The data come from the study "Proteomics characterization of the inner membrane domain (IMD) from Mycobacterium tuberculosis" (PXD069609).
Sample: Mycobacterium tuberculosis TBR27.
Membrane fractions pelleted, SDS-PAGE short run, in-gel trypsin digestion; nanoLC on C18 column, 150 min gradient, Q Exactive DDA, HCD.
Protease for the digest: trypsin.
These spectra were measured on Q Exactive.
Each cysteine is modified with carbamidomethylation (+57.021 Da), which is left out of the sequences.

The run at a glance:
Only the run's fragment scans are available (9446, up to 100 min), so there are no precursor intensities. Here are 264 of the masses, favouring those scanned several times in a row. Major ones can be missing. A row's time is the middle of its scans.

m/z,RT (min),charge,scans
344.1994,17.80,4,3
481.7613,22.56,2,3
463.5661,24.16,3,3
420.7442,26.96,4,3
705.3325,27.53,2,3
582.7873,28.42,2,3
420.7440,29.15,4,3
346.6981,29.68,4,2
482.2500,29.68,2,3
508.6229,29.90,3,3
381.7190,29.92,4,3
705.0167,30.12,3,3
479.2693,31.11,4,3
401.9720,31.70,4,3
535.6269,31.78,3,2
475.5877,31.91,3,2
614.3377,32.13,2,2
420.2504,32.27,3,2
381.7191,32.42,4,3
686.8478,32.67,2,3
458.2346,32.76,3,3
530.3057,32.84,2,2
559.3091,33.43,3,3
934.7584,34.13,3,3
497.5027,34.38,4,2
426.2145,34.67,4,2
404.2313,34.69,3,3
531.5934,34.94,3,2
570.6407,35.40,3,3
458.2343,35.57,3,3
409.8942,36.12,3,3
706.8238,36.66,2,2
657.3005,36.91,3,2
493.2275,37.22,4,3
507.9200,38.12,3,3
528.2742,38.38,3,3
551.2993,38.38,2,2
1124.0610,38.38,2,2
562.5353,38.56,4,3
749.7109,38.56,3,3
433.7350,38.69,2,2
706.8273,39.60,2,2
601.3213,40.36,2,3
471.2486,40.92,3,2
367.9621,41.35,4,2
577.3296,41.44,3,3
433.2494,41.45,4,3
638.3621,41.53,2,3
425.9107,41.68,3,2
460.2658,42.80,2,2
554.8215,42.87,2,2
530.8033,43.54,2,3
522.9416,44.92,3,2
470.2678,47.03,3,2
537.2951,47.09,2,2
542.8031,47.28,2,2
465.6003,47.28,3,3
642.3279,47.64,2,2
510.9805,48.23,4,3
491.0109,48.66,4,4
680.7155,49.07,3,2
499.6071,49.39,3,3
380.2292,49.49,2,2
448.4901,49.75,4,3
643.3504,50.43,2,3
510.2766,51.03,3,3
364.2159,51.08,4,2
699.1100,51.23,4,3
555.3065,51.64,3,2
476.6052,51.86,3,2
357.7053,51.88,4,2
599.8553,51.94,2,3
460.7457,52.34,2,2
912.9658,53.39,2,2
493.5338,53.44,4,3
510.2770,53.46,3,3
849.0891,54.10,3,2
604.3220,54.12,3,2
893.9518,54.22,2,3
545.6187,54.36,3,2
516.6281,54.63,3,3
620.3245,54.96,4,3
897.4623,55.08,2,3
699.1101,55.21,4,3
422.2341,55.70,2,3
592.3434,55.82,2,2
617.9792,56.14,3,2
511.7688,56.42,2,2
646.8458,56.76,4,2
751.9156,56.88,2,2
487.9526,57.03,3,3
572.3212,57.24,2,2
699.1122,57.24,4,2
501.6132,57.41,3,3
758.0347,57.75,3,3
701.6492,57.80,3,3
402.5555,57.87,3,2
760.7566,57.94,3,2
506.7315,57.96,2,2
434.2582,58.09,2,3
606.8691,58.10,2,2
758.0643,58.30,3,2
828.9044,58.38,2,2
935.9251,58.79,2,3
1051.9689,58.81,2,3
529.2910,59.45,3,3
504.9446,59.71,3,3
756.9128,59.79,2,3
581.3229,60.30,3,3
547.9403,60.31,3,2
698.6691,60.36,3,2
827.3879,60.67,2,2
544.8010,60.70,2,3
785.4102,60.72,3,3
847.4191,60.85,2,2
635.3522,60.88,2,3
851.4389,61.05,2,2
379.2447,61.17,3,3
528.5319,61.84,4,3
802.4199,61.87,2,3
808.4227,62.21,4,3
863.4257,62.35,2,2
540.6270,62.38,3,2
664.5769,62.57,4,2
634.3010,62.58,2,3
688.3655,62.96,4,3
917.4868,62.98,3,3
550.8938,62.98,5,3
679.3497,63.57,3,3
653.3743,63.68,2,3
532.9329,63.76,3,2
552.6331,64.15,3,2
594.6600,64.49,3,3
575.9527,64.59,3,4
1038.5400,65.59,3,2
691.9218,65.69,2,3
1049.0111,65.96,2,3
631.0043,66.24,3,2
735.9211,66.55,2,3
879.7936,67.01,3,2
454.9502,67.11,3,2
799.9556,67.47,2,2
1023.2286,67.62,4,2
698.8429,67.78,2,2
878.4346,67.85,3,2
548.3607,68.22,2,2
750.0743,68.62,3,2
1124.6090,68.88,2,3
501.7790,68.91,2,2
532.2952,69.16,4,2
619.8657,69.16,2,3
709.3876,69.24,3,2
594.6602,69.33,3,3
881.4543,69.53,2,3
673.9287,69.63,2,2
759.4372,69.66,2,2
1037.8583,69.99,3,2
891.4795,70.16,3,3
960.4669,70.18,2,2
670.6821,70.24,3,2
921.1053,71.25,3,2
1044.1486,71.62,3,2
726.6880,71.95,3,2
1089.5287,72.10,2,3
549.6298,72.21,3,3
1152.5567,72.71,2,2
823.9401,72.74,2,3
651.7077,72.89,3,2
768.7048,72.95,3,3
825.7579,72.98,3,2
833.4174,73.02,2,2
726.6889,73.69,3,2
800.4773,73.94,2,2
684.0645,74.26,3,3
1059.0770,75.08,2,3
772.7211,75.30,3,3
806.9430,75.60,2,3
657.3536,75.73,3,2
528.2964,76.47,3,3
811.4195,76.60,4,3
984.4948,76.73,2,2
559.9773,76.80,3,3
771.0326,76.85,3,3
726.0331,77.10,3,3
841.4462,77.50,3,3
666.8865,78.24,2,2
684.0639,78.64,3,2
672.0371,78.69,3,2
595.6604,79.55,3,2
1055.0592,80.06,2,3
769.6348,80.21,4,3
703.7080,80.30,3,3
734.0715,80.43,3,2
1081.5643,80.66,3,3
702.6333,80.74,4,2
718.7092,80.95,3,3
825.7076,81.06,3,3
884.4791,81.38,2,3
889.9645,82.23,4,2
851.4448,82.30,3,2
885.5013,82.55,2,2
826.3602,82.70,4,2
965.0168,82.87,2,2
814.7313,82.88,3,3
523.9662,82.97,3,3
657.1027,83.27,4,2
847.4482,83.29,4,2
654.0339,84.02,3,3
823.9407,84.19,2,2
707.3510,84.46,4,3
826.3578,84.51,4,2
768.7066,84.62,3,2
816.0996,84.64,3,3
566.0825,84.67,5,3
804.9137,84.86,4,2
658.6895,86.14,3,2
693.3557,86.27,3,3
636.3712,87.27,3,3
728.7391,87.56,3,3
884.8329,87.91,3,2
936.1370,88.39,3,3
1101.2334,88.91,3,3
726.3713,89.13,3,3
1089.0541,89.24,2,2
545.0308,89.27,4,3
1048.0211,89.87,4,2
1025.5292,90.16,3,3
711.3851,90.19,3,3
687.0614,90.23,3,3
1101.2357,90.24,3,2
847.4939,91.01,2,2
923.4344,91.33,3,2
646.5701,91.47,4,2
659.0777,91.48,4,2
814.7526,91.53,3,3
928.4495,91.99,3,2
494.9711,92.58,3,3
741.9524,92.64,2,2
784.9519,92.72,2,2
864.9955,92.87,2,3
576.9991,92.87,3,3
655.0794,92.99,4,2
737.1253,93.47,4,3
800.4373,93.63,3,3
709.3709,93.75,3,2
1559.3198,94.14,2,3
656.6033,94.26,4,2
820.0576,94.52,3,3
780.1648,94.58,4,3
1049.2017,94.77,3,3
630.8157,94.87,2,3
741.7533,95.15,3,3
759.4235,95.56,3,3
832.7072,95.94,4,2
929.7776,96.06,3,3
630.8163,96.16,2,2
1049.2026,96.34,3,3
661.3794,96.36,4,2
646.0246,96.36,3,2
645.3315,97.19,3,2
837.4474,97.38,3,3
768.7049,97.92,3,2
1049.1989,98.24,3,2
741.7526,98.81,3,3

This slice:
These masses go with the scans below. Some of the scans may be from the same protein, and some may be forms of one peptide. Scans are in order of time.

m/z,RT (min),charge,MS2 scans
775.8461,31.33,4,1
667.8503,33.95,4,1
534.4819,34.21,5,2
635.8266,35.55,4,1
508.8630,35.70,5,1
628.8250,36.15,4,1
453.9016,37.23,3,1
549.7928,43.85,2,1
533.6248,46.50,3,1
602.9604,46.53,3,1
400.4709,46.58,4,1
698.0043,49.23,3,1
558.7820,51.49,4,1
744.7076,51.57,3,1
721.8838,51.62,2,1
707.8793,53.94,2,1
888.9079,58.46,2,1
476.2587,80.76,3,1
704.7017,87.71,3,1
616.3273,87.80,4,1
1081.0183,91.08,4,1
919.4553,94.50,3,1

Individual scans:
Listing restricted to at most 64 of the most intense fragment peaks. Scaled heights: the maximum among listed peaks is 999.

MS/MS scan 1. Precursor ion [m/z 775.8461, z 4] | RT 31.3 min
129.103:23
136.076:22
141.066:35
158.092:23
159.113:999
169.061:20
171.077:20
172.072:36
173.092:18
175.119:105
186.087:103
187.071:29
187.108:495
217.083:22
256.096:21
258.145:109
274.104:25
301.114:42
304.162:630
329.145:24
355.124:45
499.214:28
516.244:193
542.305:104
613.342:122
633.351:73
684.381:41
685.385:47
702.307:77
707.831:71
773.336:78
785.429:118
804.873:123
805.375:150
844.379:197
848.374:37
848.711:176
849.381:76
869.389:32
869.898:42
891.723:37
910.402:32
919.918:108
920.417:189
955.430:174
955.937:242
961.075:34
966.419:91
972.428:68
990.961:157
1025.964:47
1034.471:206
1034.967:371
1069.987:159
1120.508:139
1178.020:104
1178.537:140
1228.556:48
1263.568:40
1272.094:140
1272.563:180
Top candidate: SVANGESTDTASAATEGHRGEIDAAGEPDER
P(correct): 0.99
Fragment matches: 158.092 is y1-17; 159.113 is a2; 169.061 is int GE-18; 172.072 is int NG; 173.092 is int TA; 175.119 is y1; 186.087 is int AN; 187.071 is int GE; 187.108 is b2; 217.083 is int ES; 256.096 is int GES-18; 258.145 is b3; 274.104 is int GES; 301.114 is int NGE; 304.162 is y2; 329.145 is int AAGE; 499.214 is y4-17; 516.244 is y4; 702.307 is y6; 707.831 is y13^2; 773.336 is y7; 804.873 is y15^2; 805.375 is y15^2 13C; 844.379 is y8; 848.374 is y25^3; 869.389 is y16^2; 869.898 is y16^2 13C; 910.402 is y27^3; 919.918 is y17^2; 920.417 is y17^2 13C; 955.430 is y18^2; 955.937 is y18^2 13C; 990.961 is y19^2; 1025.964 is y20-17^2; 1034.471 is y20^2; 1034.967 is y20^2 13C; 1069.987 is y21^2; 1178.020 is y23^2; 1178.537 is y23^2 13C; 1228.556 is b26^2; 1263.568 is y25-17^2

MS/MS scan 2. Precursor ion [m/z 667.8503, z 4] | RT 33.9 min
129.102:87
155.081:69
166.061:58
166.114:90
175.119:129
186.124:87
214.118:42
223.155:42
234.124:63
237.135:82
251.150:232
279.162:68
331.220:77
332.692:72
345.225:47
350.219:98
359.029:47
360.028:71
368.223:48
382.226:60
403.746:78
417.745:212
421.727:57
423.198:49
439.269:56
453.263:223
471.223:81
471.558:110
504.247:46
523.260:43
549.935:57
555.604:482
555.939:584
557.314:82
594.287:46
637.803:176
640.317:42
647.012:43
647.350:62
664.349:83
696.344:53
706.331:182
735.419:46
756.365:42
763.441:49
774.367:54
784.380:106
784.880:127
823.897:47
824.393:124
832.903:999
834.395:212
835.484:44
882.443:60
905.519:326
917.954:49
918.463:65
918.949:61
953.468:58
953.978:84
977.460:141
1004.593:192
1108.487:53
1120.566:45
Top candidate: KIVHDAVAAVPGVHSESEGVEPERR
P(correct): 0.99
Fragment matches: 155.081 is int PG; 166.114 is y2^2; 175.119 is y1; 237.135 is int VH; 279.162 is y4^2; 331.220 is y2; 332.692 is b6^2; 350.219 is int IVH; 382.226 is b7^2; 417.745 is b8^2; 421.727 is y7^2; 423.198 is int VHDA; 453.263 is b9^2; 471.223 is y12^3; 471.558 is y12^3 13C; 504.247 is y13^3; 555.604 is y15^3; 555.939 is y15^3 13C; 557.314 is y4; 594.287 is y10^2; 637.803 is y11^2; 647.350 is b6-17; 706.331 is y12^2; 763.441 is b7; 784.380 is y14^2; 784.880 is y14^2 13C; 823.897 is y15-18^2; 824.393 is y15-17^2; 832.903 is y15^2; 882.443 is y16^2; 905.519 is b9; 917.954 is y17^2; 918.463 is y17^2 13C; 918.949 is y17^2 13C2; 953.468 is y18^2; 953.978 is y18^2 13C; 1004.593 is b10

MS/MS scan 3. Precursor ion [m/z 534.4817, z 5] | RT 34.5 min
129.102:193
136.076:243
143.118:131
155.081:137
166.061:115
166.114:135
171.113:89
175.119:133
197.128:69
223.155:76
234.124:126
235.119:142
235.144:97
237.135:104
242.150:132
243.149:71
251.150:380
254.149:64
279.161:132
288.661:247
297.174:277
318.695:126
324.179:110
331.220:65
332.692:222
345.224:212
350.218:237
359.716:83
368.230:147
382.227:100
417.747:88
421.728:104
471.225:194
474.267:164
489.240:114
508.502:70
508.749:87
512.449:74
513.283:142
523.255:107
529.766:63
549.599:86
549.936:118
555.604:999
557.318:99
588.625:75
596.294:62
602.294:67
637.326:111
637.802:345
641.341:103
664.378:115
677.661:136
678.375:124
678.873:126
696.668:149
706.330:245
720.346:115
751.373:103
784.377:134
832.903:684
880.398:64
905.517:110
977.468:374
The same neutral mass as scan 2, in a different charge state. Recurring here: that scan's y4^2, y7^2, y11^2, y12^2, y12^3, y14^2, y15^2 and y15^3.
Top candidate: KIVHDAVAAVPGVHSESEGVEPERR
P(correct): 0.99
Fragment matches: 143.118 is int AV-28; 155.081 is int PG; 166.114 is y2^2; 171.113 is int AV; 175.119 is y1; 197.128 is int VP; 237.135 is int VH; 242.150 is int AVA; 254.149 is int VPG; 279.161 is y4^2; 288.661 is b5-17^2; 297.174 is b5^2; 324.179 is b6-17^2; 331.220 is y2; 332.692 is b6^2; 350.218 is int IVH; 382.227 is b7^2; 417.747 is b8^2; 421.728 is y7^2; 471.225 is y12^3; 523.255 is y14^3; 529.766 is y9^2; 555.604 is y15^3; 557.318 is y4; 588.625 is y16^3; 637.802 is y11^2; 664.378 is b6; 706.330 is y12^2; 784.377 is y14^2; 832.903 is y15^2; 905.517 is b9

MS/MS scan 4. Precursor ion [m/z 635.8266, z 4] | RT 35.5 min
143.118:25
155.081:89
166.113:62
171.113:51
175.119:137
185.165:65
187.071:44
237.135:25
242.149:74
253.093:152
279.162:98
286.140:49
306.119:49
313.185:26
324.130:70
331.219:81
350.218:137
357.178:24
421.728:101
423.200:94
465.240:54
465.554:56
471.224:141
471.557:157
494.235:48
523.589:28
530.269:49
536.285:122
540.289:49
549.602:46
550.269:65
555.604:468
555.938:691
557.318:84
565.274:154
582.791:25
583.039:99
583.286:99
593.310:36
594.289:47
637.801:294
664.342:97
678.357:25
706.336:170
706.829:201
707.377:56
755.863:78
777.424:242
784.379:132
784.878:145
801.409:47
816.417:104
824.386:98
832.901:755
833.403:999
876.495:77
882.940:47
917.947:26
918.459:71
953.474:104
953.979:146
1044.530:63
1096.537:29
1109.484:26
Relative to scan 2, this peptide measures about 128.09 Da lighter. The peaks in common include that scan's y11^2, y12^2, y12^3, y14^2, y15^2, y15^3, y17^2 and y18^2. Shifted by that mass: that scan's b9 to 777.424 (b8 here), b10 to 876.495 (b9 here).
Top candidate: IVHDAVAAVPGVHSESEGVEPERR
P(correct): 0.99
Fragment matches: 143.118 is int AV-28; 155.081 is int PG; 166.113 is y2^2; 171.113 is int AV; 175.119 is y1; 185.165 is a2; 187.071 is int DA; 237.135 is int VH; 242.149 is int AVA; 253.093 is int HD; 279.162 is y4^2; 286.140 is int DAV; 313.185 is int AVAA; 324.130 is int HDA; 331.219 is y2; 350.218 is b3; 357.178 is int DAVA; 421.728 is y7^2; 423.200 is int VHDA; 465.240 is b4; 471.224 is y12^3; 471.557 is y12^3 13C; 536.285 is b5; 540.289 is y4-17; 555.604 is y15^3; 555.938 is y15^3 13C; 557.318 is y4; 582.791 is y22^4; 594.289 is y10^2; 637.801 is y11^2; 706.336 is y12^2; 706.829 is y12^2 13C; 755.863 is y13^2; 777.424 is b8; 784.379 is y14^2; 784.878 is y14^2 13C; 824.386 is y15-17^2; 832.901 is y15^2; 833.403 is y15^2 13C; 876.495 is b9; 917.947 is y17^2; 953.474 is y18^2; 953.979 is y18^2 13C; 1096.537 is b22-18^2

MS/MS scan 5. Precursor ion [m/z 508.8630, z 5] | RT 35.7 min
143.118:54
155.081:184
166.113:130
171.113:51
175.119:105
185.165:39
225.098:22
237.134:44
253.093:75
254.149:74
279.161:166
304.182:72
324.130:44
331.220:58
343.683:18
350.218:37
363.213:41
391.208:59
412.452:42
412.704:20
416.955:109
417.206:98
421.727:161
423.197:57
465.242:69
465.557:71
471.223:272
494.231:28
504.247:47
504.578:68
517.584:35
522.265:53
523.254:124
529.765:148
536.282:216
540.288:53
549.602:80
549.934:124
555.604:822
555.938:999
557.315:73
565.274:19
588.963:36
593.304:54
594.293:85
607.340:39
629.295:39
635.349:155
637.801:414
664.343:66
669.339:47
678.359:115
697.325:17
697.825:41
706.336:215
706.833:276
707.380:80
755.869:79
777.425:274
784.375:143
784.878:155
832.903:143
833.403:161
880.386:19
Same neutral mass as scan 4, in a different charge state and at about the same time. Recurring here: that scan's y7^2, y11^2, y12^2, y12^3, y13^2, y14^2, y15^2 and y15^3.
Top candidate: IVHDAVAAVPGVHSESEGVEPERR
P(correct): 0.99
Fragment matches: 143.118 is int AV-28; 155.081 is int PG; 166.113 is y2^2; 171.113 is int AV; 175.119 is y1; 185.165 is a2; 225.098 is int HS; 237.134 is int VH; 253.093 is int HD; 254.149 is int VPG; 279.161 is y4^2; 324.130 is int HDA; 331.220 is y2; 343.683 is y5^2; 350.218 is b3; 391.208 is int PGVH; 421.727 is y7^2; 423.197 is int VHDA; 465.242 is b4; 471.223 is y12^3; 504.247 is y13^3; 504.578 is y13^3 13C; 523.254 is y14^3; 529.765 is y9^2; 536.282 is b5; 540.288 is y4-17; 555.604 is y15^3; 555.938 is y15^3 13C; 557.315 is y4; 635.349 is b6; 637.801 is y11^2; 697.325 is y12-18^2; 706.336 is y12^2; 706.833 is y12^2 13C; 755.869 is y13^2; 777.425 is b8; 784.375 is y14^2; 784.878 is y14^2 13C; 832.903 is y15^2; 833.403 is y15^2 13C

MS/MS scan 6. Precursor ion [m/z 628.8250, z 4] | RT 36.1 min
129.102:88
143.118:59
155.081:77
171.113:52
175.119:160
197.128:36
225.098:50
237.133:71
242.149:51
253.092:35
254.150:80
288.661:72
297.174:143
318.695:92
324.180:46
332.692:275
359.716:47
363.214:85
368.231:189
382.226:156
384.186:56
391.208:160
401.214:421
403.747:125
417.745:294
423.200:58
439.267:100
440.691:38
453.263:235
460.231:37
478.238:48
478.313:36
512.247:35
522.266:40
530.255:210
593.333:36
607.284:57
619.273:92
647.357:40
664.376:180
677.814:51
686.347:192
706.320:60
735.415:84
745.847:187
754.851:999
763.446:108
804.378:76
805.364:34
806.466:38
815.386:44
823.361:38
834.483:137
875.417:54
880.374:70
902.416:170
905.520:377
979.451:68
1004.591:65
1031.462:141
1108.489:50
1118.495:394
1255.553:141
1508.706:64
Against scan 2, this peptide measures about 156.10 Da lighter. The peaks in common include scan 2's b6^2, b7, b7^2, b8^2, b9, b9^2, b10 and y1. Shifted by that mass, divided by the ion's charge: that scan's y4 to 401.214 (y3 here), y14^2 to 706.320 (y13^2 here), y15^2 to 754.851 (y14^2 here), y16^2 to 804.378 (y15^2 here), y18^2 to 875.417 (y17^2 here).
Top candidate: KIVHDAVAAVPGVHSESEGVEPER
P(correct): 0.99
Fragment matches: 143.118 is int AV-28; 155.081 is int PG; 171.113 is int AV; 175.119 is y1; 197.128 is int VP; 225.098 is int HS; 237.133 is int VH; 242.149 is int AVA; 253.092 is int HD; 254.150 is int VPG; 288.661 is b5-17^2; 297.174 is b5^2; 324.180 is b6-17^2; 332.692 is b6^2; 382.226 is b7^2; 384.186 is y3-17; 391.208 is int PGVH; 401.214 is y3; 417.745 is b8^2; 423.200 is int VHDA; 453.263 is b9^2; 478.238 is int PGVHS; 478.313 is b4; 512.247 is y4-18; 530.255 is y4; 607.284 is int PGVHSE; 619.273 is y11-18^2; 664.376 is b6; 677.814 is y12^2; 686.347 is y6; 706.320 is y13^2; 745.847 is y14-18^2; 754.851 is y14^2; 763.446 is b7; 804.378 is y15^2; 815.386 is y7; 834.483 is b8; 875.417 is y17^2; 902.416 is y8; 905.520 is b9; 1004.591 is b10; 1031.462 is y9; 1118.495 is y10; 1255.553 is y11; 1508.706 is y14

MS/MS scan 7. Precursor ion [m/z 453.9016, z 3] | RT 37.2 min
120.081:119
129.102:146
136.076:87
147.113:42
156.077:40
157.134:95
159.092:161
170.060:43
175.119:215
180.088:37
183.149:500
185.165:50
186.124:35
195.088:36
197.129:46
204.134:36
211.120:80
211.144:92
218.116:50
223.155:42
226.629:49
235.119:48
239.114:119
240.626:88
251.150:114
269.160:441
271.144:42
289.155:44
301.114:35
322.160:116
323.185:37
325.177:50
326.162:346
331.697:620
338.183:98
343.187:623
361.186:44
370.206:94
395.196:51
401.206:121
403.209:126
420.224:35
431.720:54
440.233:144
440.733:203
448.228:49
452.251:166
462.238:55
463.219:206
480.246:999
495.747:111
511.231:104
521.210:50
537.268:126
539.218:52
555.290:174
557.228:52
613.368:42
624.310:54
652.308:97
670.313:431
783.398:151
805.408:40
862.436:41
Top candidate: WRHPLDGQTHL
P(correct): 0.99
Fragment matches: 159.092 is imm W; 183.149 is int PL-28; 211.120 is int TH-28; 211.144 is int PL; 235.119 is int HP; 239.114 is int TH; 240.626 is b3^2; 251.150 is y2-18; 269.160 is y2; 289.155 is b4^2; 301.114 is int DGQ; 325.177 is b2-18; 326.162 is b2-17; 343.187 is b2; 370.206 is y3; 403.209 is b6^2; 431.720 is b7^2; 440.733 is y8^2; 448.228 is precursor-17^3; 452.251 is a3; 462.238 is b3-18; 463.219 is b3-17; 480.246 is b3; 495.747 is b8^2; 537.268 is y5-18; 555.290 is y5; 652.308 is y6-18; 670.313 is y6; 783.398 is y7; 805.408 is b6; 862.436 is b7

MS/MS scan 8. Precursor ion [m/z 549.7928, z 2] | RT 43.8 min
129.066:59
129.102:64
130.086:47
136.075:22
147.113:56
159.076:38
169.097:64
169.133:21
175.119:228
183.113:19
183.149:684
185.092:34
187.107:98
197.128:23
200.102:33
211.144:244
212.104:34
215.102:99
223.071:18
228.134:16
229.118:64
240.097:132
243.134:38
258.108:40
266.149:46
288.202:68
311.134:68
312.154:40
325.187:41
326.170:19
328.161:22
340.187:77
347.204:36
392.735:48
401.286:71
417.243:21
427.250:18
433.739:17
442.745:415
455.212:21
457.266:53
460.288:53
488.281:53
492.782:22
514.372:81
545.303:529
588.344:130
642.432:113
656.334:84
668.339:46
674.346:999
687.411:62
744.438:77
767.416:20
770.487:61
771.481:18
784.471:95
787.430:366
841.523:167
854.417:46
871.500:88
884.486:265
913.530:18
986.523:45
Top candidate: VDPIEGAIER
P(correct): 0.99
Fragment matches: 129.066 is int GA; 175.119 is y1; 183.149 is int PI-28; 187.107 is a2; 211.144 is int PI; 215.102 is b2; 240.097 is int EGA-18; 243.134 is int IE; 258.108 is int EGA; 312.154 is b3; 326.170 is int DPI; 340.187 is int PIE; 417.243 is y3; 433.739 is y8-18^2; 442.745 is y8^2; 455.212 is int DPIE; 488.281 is y4; 545.303 is y5; 656.334 is y6-18; 674.346 is y6; 787.430 is y7; 884.486 is y8
Probable co-eluting peptide: LDSPVQLTAR, charge 2, m/z 550.31; its peaks: 229.118 is b2; 347.204 is y3; 460.288 is y4; 588.344 is y5; 687.411 is y6; 784.471 is y7; 871.500 is y8; 986.523 is y9

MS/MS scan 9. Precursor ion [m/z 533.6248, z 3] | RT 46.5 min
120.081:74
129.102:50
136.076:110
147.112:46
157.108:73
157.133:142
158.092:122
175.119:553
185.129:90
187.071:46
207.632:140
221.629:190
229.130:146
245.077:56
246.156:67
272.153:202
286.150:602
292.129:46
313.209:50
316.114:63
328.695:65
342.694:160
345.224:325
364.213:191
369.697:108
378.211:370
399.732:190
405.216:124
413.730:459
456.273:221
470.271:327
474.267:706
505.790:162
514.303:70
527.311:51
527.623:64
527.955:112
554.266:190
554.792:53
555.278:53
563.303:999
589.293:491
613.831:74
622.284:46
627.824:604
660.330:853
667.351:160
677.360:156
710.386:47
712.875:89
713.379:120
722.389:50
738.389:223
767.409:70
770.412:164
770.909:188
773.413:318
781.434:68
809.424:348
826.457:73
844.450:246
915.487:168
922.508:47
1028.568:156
Top candidate: RREELAALADEVAR
P(correct): 0.99
Fragment matches: 157.108 is b2^2; 157.133 is int LA-28; 158.092 is y1-17; 175.119 is y1; 185.129 is int LA; 187.071 is int AD; 221.629 is b3^2; 229.130 is y2-17; 245.077 is int DE; 246.156 is y2; 286.150 is b4^2; 313.209 is b2; 316.114 is int ADE; 342.694 is b5^2; 345.224 is y3; 369.697 is b6-17^2; 378.211 is b6^2; 405.216 is b7-17^2; 413.730 is b7^2; 470.271 is b8^2; 474.267 is y4; 505.790 is b9^2; 527.623 is precursor-18^3; 527.955 is precursor-18^3 13C; 554.266 is b4-17; 554.792 is b10-17^2; 555.278 is b4-17 13C; 563.303 is b10^2; 589.293 is y5; 627.824 is b11^2; 660.330 is y6; 667.351 is b5-17; 677.360 is b12^2; 712.875 is b13^2; 713.379 is b13^2 13C; 738.389 is b6-17; 773.413 is y7; 809.424 is b7-17; 826.457 is b7; 844.450 is y8; 915.487 is y9; 922.508 is b8-17; 1028.568 is y10

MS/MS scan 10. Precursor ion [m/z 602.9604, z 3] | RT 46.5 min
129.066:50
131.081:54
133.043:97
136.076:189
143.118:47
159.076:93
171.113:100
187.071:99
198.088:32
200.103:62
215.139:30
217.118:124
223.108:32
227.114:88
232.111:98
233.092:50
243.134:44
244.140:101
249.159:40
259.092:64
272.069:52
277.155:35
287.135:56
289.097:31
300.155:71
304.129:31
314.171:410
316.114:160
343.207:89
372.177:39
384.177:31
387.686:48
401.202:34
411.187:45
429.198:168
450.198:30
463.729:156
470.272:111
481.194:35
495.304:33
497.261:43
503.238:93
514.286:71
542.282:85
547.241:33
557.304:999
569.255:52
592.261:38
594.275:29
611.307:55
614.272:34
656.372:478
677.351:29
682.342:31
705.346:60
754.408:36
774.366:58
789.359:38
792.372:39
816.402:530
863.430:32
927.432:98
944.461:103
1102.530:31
Top candidate: LGEELYSAQCVSRPPT
P(correct): 0.99
Fragment matches: 131.081 is int SA-28; 133.043 is imm C(cam); 136.076 is imm Y; 143.118 is a2; 159.076 is int SA; 171.113 is b2; 187.071 is int GE; 200.103 is int AQ; 215.139 is int EL-28; 217.118 is y2; 243.134 is int EL; 244.140 is int SR; 249.159 is int LY-28; 259.092 is int EE; 277.155 is int LY; 287.135 is int SAQ; 289.097 is int QC; 300.155 is b3; 314.171 is y3; 316.114 is int GEE; 343.207 is int VSR; 372.177 is int EEL; 401.202 is a4; 411.187 is b4-18; 429.198 is b4; 450.198 is int YSAQ; 463.729 is y8-18^2; 470.272 is y4; 503.238 is y13^3; 514.286 is a5; 542.282 is b5; 557.304 is y5; 656.372 is y6; 677.351 is a6; 705.346 is b6; 774.366 is b7-18; 792.372 is b7; 816.402 is y7; 927.432 is y8-17; 944.461 is y8; 1102.530 is y10

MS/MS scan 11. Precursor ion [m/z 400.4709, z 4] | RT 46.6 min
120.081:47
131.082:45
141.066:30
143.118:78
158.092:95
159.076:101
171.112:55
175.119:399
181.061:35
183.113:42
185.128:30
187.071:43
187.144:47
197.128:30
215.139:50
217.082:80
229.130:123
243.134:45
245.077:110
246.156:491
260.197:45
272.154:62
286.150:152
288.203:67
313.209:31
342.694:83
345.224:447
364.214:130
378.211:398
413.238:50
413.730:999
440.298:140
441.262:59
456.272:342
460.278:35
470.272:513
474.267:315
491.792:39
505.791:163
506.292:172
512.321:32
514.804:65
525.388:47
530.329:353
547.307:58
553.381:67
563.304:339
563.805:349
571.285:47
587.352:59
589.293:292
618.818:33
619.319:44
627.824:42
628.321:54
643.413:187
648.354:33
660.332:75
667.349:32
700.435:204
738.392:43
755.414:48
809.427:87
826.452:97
The same neutral mass as scan 9, at another charge and at about the same time. The peaks in common include scan 9's b10^2, b11^2, y1, y2, y3, y4, y5 and y6.
Top candidate: RREELAALADEVAR
P(correct): 0.99
Fragment matches: 143.118 is int VA-28; 158.092 is y1-17; 159.076 is int AD-28; 171.112 is int VA; 175.119 is y1; 185.128 is int LA; 187.071 is int AD; 215.139 is int EL-28; 217.082 is int DE-28; 229.130 is y2-17; 243.134 is int EL; 245.077 is int DE; 246.156 is y2; 286.150 is b4^2; 313.209 is b2; 342.694 is b5^2; 345.224 is y3; 378.211 is b6^2; 413.730 is b7^2; 470.272 is b8^2; 474.267 is y4; 505.791 is b9^2; 506.292 is b9^2 13C; 563.304 is b10^2; 563.805 is b10^2 13C; 589.293 is y5; 618.818 is b11-18^2; 619.319 is b11-18^2 13C; 627.824 is b11^2; 628.321 is b11^2 13C; 660.332 is y6; 667.349 is b5-17; 738.392 is b6-17; 755.414 is b6; 809.427 is b7-17; 826.452 is b7

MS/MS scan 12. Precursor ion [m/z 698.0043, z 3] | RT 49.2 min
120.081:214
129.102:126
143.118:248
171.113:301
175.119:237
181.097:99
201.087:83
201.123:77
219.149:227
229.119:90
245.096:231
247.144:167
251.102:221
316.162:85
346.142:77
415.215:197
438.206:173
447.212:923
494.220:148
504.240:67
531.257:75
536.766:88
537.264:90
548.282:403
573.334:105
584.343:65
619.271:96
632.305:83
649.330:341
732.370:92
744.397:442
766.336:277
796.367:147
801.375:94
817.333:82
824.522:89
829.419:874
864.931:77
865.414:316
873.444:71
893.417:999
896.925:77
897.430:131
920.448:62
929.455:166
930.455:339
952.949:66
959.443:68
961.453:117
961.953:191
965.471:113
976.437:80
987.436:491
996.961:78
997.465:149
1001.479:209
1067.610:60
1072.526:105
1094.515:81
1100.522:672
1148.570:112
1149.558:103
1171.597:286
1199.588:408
Top candidate: VAETGDREELVPM[Oxidation]TPFER
P(correct): 0.99
Fragment matches: 120.081 is imm F; 143.118 is a2; 171.113 is b2; 175.119 is y1; 201.087 is int AE; 245.096 is int PM[Oxidation]; 316.162 is y5-18^2; 346.142 is int PM[Oxidation]T; 415.215 is y7-64^2; 438.206 is y7-18^2; 447.212 is y7^2; 494.220 is b9^2; 531.257 is y4-17; 548.282 is y4; 632.305 is y5-17; 649.330 is y5; 732.370 is y6-64; 796.367 is y6; 829.419 is y7-64; 864.931 is y15-64^2; 893.417 is y7; 896.925 is y15^2; 897.430 is y15^2 13C; 929.455 is y16-64^2; 959.443 is b17^2; 961.453 is y16^2; 961.953 is y16^2 13C; 987.436 is b9; 996.961 is y17^2; 997.465 is y17^2 13C; 1072.526 is a10; 1100.522 is b10; 1171.597 is a11; 1199.588 is b11

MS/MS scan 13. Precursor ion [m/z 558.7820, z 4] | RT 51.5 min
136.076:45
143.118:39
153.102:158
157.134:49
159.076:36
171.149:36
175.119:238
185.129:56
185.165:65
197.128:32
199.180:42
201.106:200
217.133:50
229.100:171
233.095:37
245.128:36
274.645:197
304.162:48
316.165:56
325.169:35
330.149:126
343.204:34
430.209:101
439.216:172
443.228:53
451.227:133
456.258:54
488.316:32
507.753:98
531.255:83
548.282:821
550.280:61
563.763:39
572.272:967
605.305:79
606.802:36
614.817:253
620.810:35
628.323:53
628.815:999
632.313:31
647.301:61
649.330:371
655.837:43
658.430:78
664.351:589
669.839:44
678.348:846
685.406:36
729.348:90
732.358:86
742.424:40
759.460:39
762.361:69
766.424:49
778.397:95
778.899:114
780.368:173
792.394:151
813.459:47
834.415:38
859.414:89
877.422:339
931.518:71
Against scan 12, the neutral mass is about 140.11 Da heavier. Shared peaks include scan 12's y1, y4 and y5.
Top candidate: RVAETGDREELVPMTPFER
P(correct): 0.99
Fragment matches: 159.076 is int TG; 175.119 is y1; 197.128 is int VP; 201.106 is int PM-28; 217.133 is int PF-28; 229.100 is int PM; 233.095 is int MT; 245.128 is int PF; 274.645 is y4^2; 304.162 is y2; 316.165 is y5-18^2; 325.169 is y5^2; 330.149 is int PMT; 430.209 is y7-18^2; 439.216 is y7^2; 443.228 is b8^2; 451.227 is y3; 456.258 is b4; 507.753 is b9^2; 531.255 is y4-17; 548.282 is y4; 563.763 is b10-17^2; 572.272 is b10^2; 628.815 is b11^2; 649.330 is y5; 669.839 is b12-17^2; 678.348 is b12^2; 729.348 is b7; 762.361 is y6-18; 780.368 is y6; 792.394 is b14^2; 859.414 is y7-18; 877.422 is y7

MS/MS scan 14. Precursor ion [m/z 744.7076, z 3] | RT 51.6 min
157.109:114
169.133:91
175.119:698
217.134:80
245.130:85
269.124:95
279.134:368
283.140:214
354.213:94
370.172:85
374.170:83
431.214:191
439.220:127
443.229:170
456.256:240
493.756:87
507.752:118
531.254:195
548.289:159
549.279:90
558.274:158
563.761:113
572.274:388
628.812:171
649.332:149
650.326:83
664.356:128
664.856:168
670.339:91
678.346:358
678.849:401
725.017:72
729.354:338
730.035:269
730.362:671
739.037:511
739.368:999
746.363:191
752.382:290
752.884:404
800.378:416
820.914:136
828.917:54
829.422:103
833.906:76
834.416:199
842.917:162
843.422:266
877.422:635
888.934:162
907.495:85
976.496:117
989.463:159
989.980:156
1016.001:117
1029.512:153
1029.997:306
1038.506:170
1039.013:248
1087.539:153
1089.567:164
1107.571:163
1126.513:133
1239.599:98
Same neutral mass as scan 13, at another charge and at about the same time. Recurring here: that scan's b10^2, b11^2, b12^2, y1, y4, y5, y7 and y7^2.
Top candidate: RVAETGDREELVPMTPFER
P(correct): 0.99
Fragment matches: 157.109 is y1-18; 175.119 is y1; 217.134 is int PF-28; 245.130 is int PF; 374.170 is int PFE; 439.220 is y7^2; 443.229 is b8^2; 456.256 is b4; 507.752 is b9^2; 531.254 is y4-17; 548.289 is y4; 563.761 is b10-17^2; 572.274 is b10^2; 628.812 is b11^2; 649.332 is y5; 650.326 is y5 13C; 678.346 is b12^2; 678.849 is b12^2 13C; 729.354 is b7; 739.037 is precursor-17^3; 739.368 is precursor-17^3 13C; 752.382 is y12^2; 752.884 is y12^2 13C; 829.422 is y14-18^2; 833.906 is b15-18^2; 834.416 is b15-17^2; 842.917 is b15^2; 843.422 is b15^2 13C; 877.422 is y7; 888.934 is y15^2; 976.496 is y8; 1029.512 is b18^2; 1029.997 is y18-17^2; 1038.506 is y18^2; 1039.013 is y18^2 13C; 1089.567 is y9; 1126.513 is b10-17; 1239.599 is b11-17

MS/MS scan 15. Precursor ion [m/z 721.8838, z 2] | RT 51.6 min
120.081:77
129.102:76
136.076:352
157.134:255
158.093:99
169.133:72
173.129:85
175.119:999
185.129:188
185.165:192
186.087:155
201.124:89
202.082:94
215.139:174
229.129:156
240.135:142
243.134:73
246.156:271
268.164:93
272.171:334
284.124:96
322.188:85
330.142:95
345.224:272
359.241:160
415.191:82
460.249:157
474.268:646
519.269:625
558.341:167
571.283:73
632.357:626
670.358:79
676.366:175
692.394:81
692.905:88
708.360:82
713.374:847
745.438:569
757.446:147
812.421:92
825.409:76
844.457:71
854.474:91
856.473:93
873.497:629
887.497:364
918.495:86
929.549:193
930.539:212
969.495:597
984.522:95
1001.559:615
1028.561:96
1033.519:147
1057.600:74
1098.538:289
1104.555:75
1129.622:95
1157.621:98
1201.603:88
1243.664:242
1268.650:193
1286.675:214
Compared with scan 9, the neutral mass is about 156.10 Da lighter. Shared peaks include that scan's y1, y2, y3, y4, y8 and y10. Shifted by that mass: scan 9's b7 to 670.358 (b6 here).
Top candidate: REELAALADEVAR
P(correct): 0.99
Fragment matches: 158.093 is y1-17; 175.119 is y1; 229.129 is y2-17; 246.156 is y2; 345.224 is y3; 415.191 is b3; 474.268 is y4; 571.283 is y5-18; 670.358 is b6; 713.374 is precursor-17^2; 844.457 is y8; 854.474 is b8; 969.495 is b9; 1028.561 is y10; 1098.538 is b10; 1157.621 is y11; 1268.650 is b12; 1286.675 is y12

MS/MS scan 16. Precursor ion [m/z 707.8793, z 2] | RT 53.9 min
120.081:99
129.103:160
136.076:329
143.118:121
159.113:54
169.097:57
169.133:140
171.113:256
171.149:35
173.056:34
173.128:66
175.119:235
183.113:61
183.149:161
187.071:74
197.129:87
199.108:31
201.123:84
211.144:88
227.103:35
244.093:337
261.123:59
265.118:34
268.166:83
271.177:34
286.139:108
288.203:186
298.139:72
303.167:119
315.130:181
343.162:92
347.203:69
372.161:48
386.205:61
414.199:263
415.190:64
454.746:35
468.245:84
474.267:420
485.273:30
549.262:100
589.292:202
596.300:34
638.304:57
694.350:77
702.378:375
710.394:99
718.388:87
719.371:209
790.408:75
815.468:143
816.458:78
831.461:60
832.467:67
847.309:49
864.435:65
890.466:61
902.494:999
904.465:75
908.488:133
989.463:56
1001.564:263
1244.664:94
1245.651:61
Top candidate: VADQVSIIDGELR
P(correct): 0.99
Fragment matches: 143.118 is a2; 171.113 is b2; 173.056 is int DG; 173.128 is int SI-28; 175.119 is y1; 183.113 is int SI-18; 187.071 is int AD; 201.123 is int SI; 244.093 is int DQ; 271.177 is y2-17; 286.139 is b3; 288.203 is y2; 315.130 is int ADQ; 343.162 is int DQV; 386.205 is a4; 414.199 is b4; 474.267 is y4; 589.292 is y5; 702.378 is y6; 815.468 is y7; 816.458 is y7 13C; 902.494 is y8; 1001.564 is y9

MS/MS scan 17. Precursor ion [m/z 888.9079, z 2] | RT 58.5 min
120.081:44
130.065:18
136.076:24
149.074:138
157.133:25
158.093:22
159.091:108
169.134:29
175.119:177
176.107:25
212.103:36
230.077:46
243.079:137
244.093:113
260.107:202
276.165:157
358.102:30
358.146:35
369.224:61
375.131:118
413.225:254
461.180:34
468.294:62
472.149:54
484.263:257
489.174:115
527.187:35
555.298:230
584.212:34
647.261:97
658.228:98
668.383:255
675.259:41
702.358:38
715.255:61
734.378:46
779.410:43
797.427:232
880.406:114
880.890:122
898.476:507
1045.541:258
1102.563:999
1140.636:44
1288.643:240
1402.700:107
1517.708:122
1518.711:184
Top candidate: MQDNWGFTELAAHTR
P(correct): 0.99
Fragment matches: 120.081 is imm F; 158.093 is y1-17; 159.091 is imm W; 175.119 is y1; 230.077 is int DN; 243.079 is b2-17; 244.093 is int QD; 260.107 is b2; 276.165 is y2; 358.102 is b3-17; 358.146 is int NWG; 375.131 is b3; 413.225 is y3; 461.180 is a4; 472.149 is b4-17; 484.263 is y4; 489.174 is b4; 555.298 is y5; 647.261 is a5; 658.228 is b5-17; 668.383 is y6; 675.259 is b5; 715.255 is b6-17; 779.410 is y7-18; 797.427 is y7; 880.406 is precursor-17^2; 898.476 is y8; 1045.541 is y9; 1102.563 is y10; 1288.643 is y11; 1402.700 is y12; 1517.708 is y13; 1518.711 is y13 13C

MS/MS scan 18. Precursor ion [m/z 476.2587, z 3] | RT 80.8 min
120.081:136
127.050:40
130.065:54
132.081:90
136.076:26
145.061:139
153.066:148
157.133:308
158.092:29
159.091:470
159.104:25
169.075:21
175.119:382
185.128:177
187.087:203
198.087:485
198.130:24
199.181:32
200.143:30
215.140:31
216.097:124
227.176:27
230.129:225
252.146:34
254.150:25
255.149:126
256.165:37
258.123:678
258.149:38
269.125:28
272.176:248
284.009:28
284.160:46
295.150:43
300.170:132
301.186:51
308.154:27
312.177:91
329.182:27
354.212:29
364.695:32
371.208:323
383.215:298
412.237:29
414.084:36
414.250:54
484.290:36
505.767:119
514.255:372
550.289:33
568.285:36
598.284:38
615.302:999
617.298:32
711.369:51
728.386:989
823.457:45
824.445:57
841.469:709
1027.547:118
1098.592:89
Top candidate: GSALAWLLTMAHR
P(correct): 0.99
Fragment matches: 127.050 is b2-18; 145.061 is b2; 157.133 is int AL-28; 158.092 is y1-17; 159.091 is imm W; 175.119 is y1; 185.128 is int AL; 198.087 is b3-18; 199.181 is int LL-28; 215.140 is int LT; 216.097 is b3; 227.176 is int LL; 230.129 is int AW-28; 256.165 is int ALA; 258.123 is int AW; 272.176 is int WL-28; 295.150 is y2-17; 300.170 is int WL; 301.186 is a4; 308.154 is y5^2; 312.177 is y2; 329.182 is b4; 364.695 is y6^2; 371.208 is int LAW; 383.215 is y3; 412.237 is y7-18^2; 484.290 is int LAWL; 505.767 is y8-17^2; 514.255 is y4; 568.285 is b6-18; 615.302 is y5; 728.386 is y6; 823.457 is y7-18; 824.445 is y7-17; 841.469 is y7; 1027.547 is y8; 1098.592 is y9

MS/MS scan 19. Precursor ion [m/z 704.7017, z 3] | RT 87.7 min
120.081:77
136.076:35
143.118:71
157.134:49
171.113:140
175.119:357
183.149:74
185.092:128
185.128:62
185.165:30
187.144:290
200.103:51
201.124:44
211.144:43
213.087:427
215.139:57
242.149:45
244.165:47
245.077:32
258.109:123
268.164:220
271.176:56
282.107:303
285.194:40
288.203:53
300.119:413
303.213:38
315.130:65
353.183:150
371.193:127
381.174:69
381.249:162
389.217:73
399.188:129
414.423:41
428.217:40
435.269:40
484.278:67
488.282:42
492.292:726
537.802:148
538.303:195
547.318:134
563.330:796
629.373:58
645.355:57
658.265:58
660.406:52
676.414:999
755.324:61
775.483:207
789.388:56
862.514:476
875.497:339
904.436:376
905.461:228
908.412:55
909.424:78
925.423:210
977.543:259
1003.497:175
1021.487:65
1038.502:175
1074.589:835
Top candidate: LANDDEPLGLPDSVLAGFIR
P(correct): 0.99
Fragment matches: 120.081 is imm F; 143.118 is int LG-28; 157.134 is a2; 171.113 is int LG; 175.119 is y1; 183.149 is int PL-28; 185.092 is int PD-28; 185.128 is b2; 211.144 is int PL; 213.087 is int PD; 242.149 is int LAG; 245.077 is int DE; 268.164 is int PLG; 271.176 is a3; 282.107 is int PDS-18; 288.203 is y2; 300.119 is int PDS; 381.249 is int PLGL; 389.217 is int LAGF; 399.188 is int PDSV; 435.269 is y3; 492.292 is y4; 537.802 is y10^2; 538.303 is y10^2 13C; 563.330 is y5; 658.265 is b6; 676.414 is y6; 755.324 is b7; 775.483 is y7; 862.514 is y8; 925.423 is b9; 977.543 is y9; 1021.487 is b10-17; 1038.502 is b10; 1074.589 is y10

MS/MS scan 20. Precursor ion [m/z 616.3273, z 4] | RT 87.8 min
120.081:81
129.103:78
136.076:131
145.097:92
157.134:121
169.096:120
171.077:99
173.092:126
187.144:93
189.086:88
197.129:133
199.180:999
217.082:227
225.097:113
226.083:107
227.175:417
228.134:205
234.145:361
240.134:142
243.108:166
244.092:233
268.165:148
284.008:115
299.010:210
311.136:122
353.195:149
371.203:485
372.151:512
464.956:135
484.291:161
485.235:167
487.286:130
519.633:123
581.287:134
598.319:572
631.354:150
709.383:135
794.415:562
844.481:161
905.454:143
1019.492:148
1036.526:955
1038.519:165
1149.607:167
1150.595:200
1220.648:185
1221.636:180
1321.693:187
Top candidate: LLNEQLTSELTAINQYFLHSK
P(correct): 0.99
Fragment matches: 120.081 is imm F; 129.103 is y1-18; 136.076 is imm Y; 145.097 is int TA-28; 171.077 is int TS-18; 173.092 is int TA; 189.086 is int TS; 199.180 is a2; 217.082 is int SE; 225.097 is int HS; 226.083 is int NE-18; 227.175 is b2; 228.134 is int LN; 234.145 is y2; 243.108 is int NQ; 244.092 is int NE; 311.136 is int YF; 353.195 is y3-18; 371.203 is y3; 372.151 is int NEQ; 484.291 is y4; 485.235 is int LNEQ; 581.287 is b5-17; 598.319 is b5; 631.354 is y5; 709.383 is y12-17^2; 794.415 is y6; 905.454 is y7-17; 1019.492 is y8-17; 1036.526 is y8; 1149.607 is y9; 1150.595 is y9 13C; 1220.648 is y10; 1221.636 is y10 13C; 1321.693 is y11

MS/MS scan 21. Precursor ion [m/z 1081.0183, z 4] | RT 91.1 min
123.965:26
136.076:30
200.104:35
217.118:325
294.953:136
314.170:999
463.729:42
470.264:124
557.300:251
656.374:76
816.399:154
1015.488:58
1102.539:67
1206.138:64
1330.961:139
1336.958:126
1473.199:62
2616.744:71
Against scan 10, this peptide measures about 2514.18 Da heavier. The peaks in common include scan 10's y2, y3, y4, y5, y6, y7 and y10.
Top candidate: IVADEEEHIDYLETQLELMDKLGEELYSAQCVSRPPT
P(correct): 0.60
Not ruled out: anything else [0.40]
Fragment matches: 136.076 is imm Y; 200.104 is int AQ; 217.118 is y2; 314.170 is y3; 463.729 is y8-18^2; 470.264 is y4; 557.300 is y5; 656.374 is y6; 816.399 is y7; 1015.488 is y9; 1102.539 is y10

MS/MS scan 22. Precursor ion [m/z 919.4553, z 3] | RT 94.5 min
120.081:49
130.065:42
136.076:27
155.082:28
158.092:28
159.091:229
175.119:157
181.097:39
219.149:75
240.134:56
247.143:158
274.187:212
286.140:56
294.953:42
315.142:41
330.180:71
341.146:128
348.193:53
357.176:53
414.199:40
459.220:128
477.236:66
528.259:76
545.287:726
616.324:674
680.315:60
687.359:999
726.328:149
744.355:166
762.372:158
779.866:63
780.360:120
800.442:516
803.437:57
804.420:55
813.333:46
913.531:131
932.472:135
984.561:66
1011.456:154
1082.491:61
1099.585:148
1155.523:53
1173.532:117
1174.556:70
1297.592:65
Top candidate: VFTEPTSPQDAWQAVDALLAAPAAMR
P(correct): 0.90
Fragment matches: 120.081 is imm F; 158.092 is y1-17; 159.091 is imm W; 175.119 is y1; 219.149 is a2; 240.134 is int AAP; 247.143 is b2; 286.140 is int PTS; 315.142 is int WQ; 330.180 is b3-18; 341.146 is int PQD; 348.193 is b3; 357.176 is int AVDA; 414.199 is int TSPQ; 459.220 is b4-18; 477.236 is b4; 528.259 is y5-17; 545.287 is y5; 616.324 is y6; 687.359 is y7; 726.328 is int PQDAWQ; 744.355 is b7-18; 762.372 is b7; 800.442 is y8; 913.531 is y9; 984.561 is y10; 1099.585 is y11; 1155.523 is b11-18; 1173.532 is b11

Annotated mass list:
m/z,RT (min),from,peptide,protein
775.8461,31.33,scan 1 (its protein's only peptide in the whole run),SVANGESTDTASAATEGHRGEIDAAGEPDER,Mce associated membrane protein (A0A2I7W338) (rests on one peptide)
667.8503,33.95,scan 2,KIVHDAVAAVPGVHSESEGVEPERR,Protein similar to JAG protein (A0A045I5W1)
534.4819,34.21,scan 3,KIVHDAVAAVPGVHSESEGVEPERR,Protein similar to JAG protein (A0A045I5W1)
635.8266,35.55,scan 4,IVHDAVAAVPGVHSESEGVEPERR,Protein similar to JAG protein (A0A045I5W1)
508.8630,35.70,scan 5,IVHDAVAAVPGVHSESEGVEPERR,Protein similar to JAG protein (A0A045I5W1)
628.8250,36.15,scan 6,KIVHDAVAAVPGVHSESEGVEPER,Protein similar to JAG protein (A0A045I5W1)
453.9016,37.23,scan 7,WRHPLDGQTHL,vapC43
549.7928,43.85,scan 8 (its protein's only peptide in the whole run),VDPIEGAIER,Nitroreductase domain-containing protein (P95233) (rests on one peptide)
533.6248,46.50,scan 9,RREELAALADEVAR,Protein similar to JAG protein (A0A045I5W1)
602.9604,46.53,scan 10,LGEELYSAQCVSRPPT,bfr
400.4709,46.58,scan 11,RREELAALADEVAR,Protein similar to JAG protein (A0A045I5W1)
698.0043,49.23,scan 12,VAETGDREELVPM[Oxidation]TPFER,Protein similar to JAG protein (A0A045I5W1)
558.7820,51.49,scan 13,RVAETGDREELVPMTPFER,Protein similar to JAG protein (A0A045I5W1)
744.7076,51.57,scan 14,RVAETGDREELVPMTPFER,Protein similar to JAG protein (A0A045I5W1)
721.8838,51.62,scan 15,REELAALADEVAR,Protein similar to JAG protein (A0A045I5W1)
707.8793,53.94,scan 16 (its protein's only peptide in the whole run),VADQVSIIDGELR,Conserved membrane protein of uncharacterized function (A0A045JWI4) (rests on one peptide)
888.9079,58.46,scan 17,MQDNWGFTELAAHTR,bfr
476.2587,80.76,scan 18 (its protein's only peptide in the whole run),GSALAWLLTMAHR,sigK (rests on one peptide)
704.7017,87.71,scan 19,LANDDEPLGLPDSVLAGFIR,vapC43
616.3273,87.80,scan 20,LLNEQLTSELTAINQYFLHSK,bfr
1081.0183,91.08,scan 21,IVADEEEHIDYLETQLELMDKLGEELYSAQCVSRPPT (uncertain),"bfr, if the peptide is right"
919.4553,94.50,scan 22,VFTEPTSPQDAWQAVDALLAAPAAMR,vapC43

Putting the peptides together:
- Scans 2, 3, 4, 5, 6, 9, 11, 12, 13, 14 and 15: 7 peptides of Protein similar to JAG protein (A4S10_04111, A0A045I5W1). These scans cover residues 124-181 of its 187 residues.
- Scans 7, 19 and 22: 3 peptides of Ribonuclease VapC43 (vapC43, P9WF55). These scans cover residues 30-49, 56-81 and 137-147 of its 147 residues.
- Scans 10, 17 and 20: 3 peptides of Bacterioferritin BfrA (bfr, P9WPQ9). These scans cover residues 10-45 and 144-159 of its 159 residues. Scan 21 may belong here too.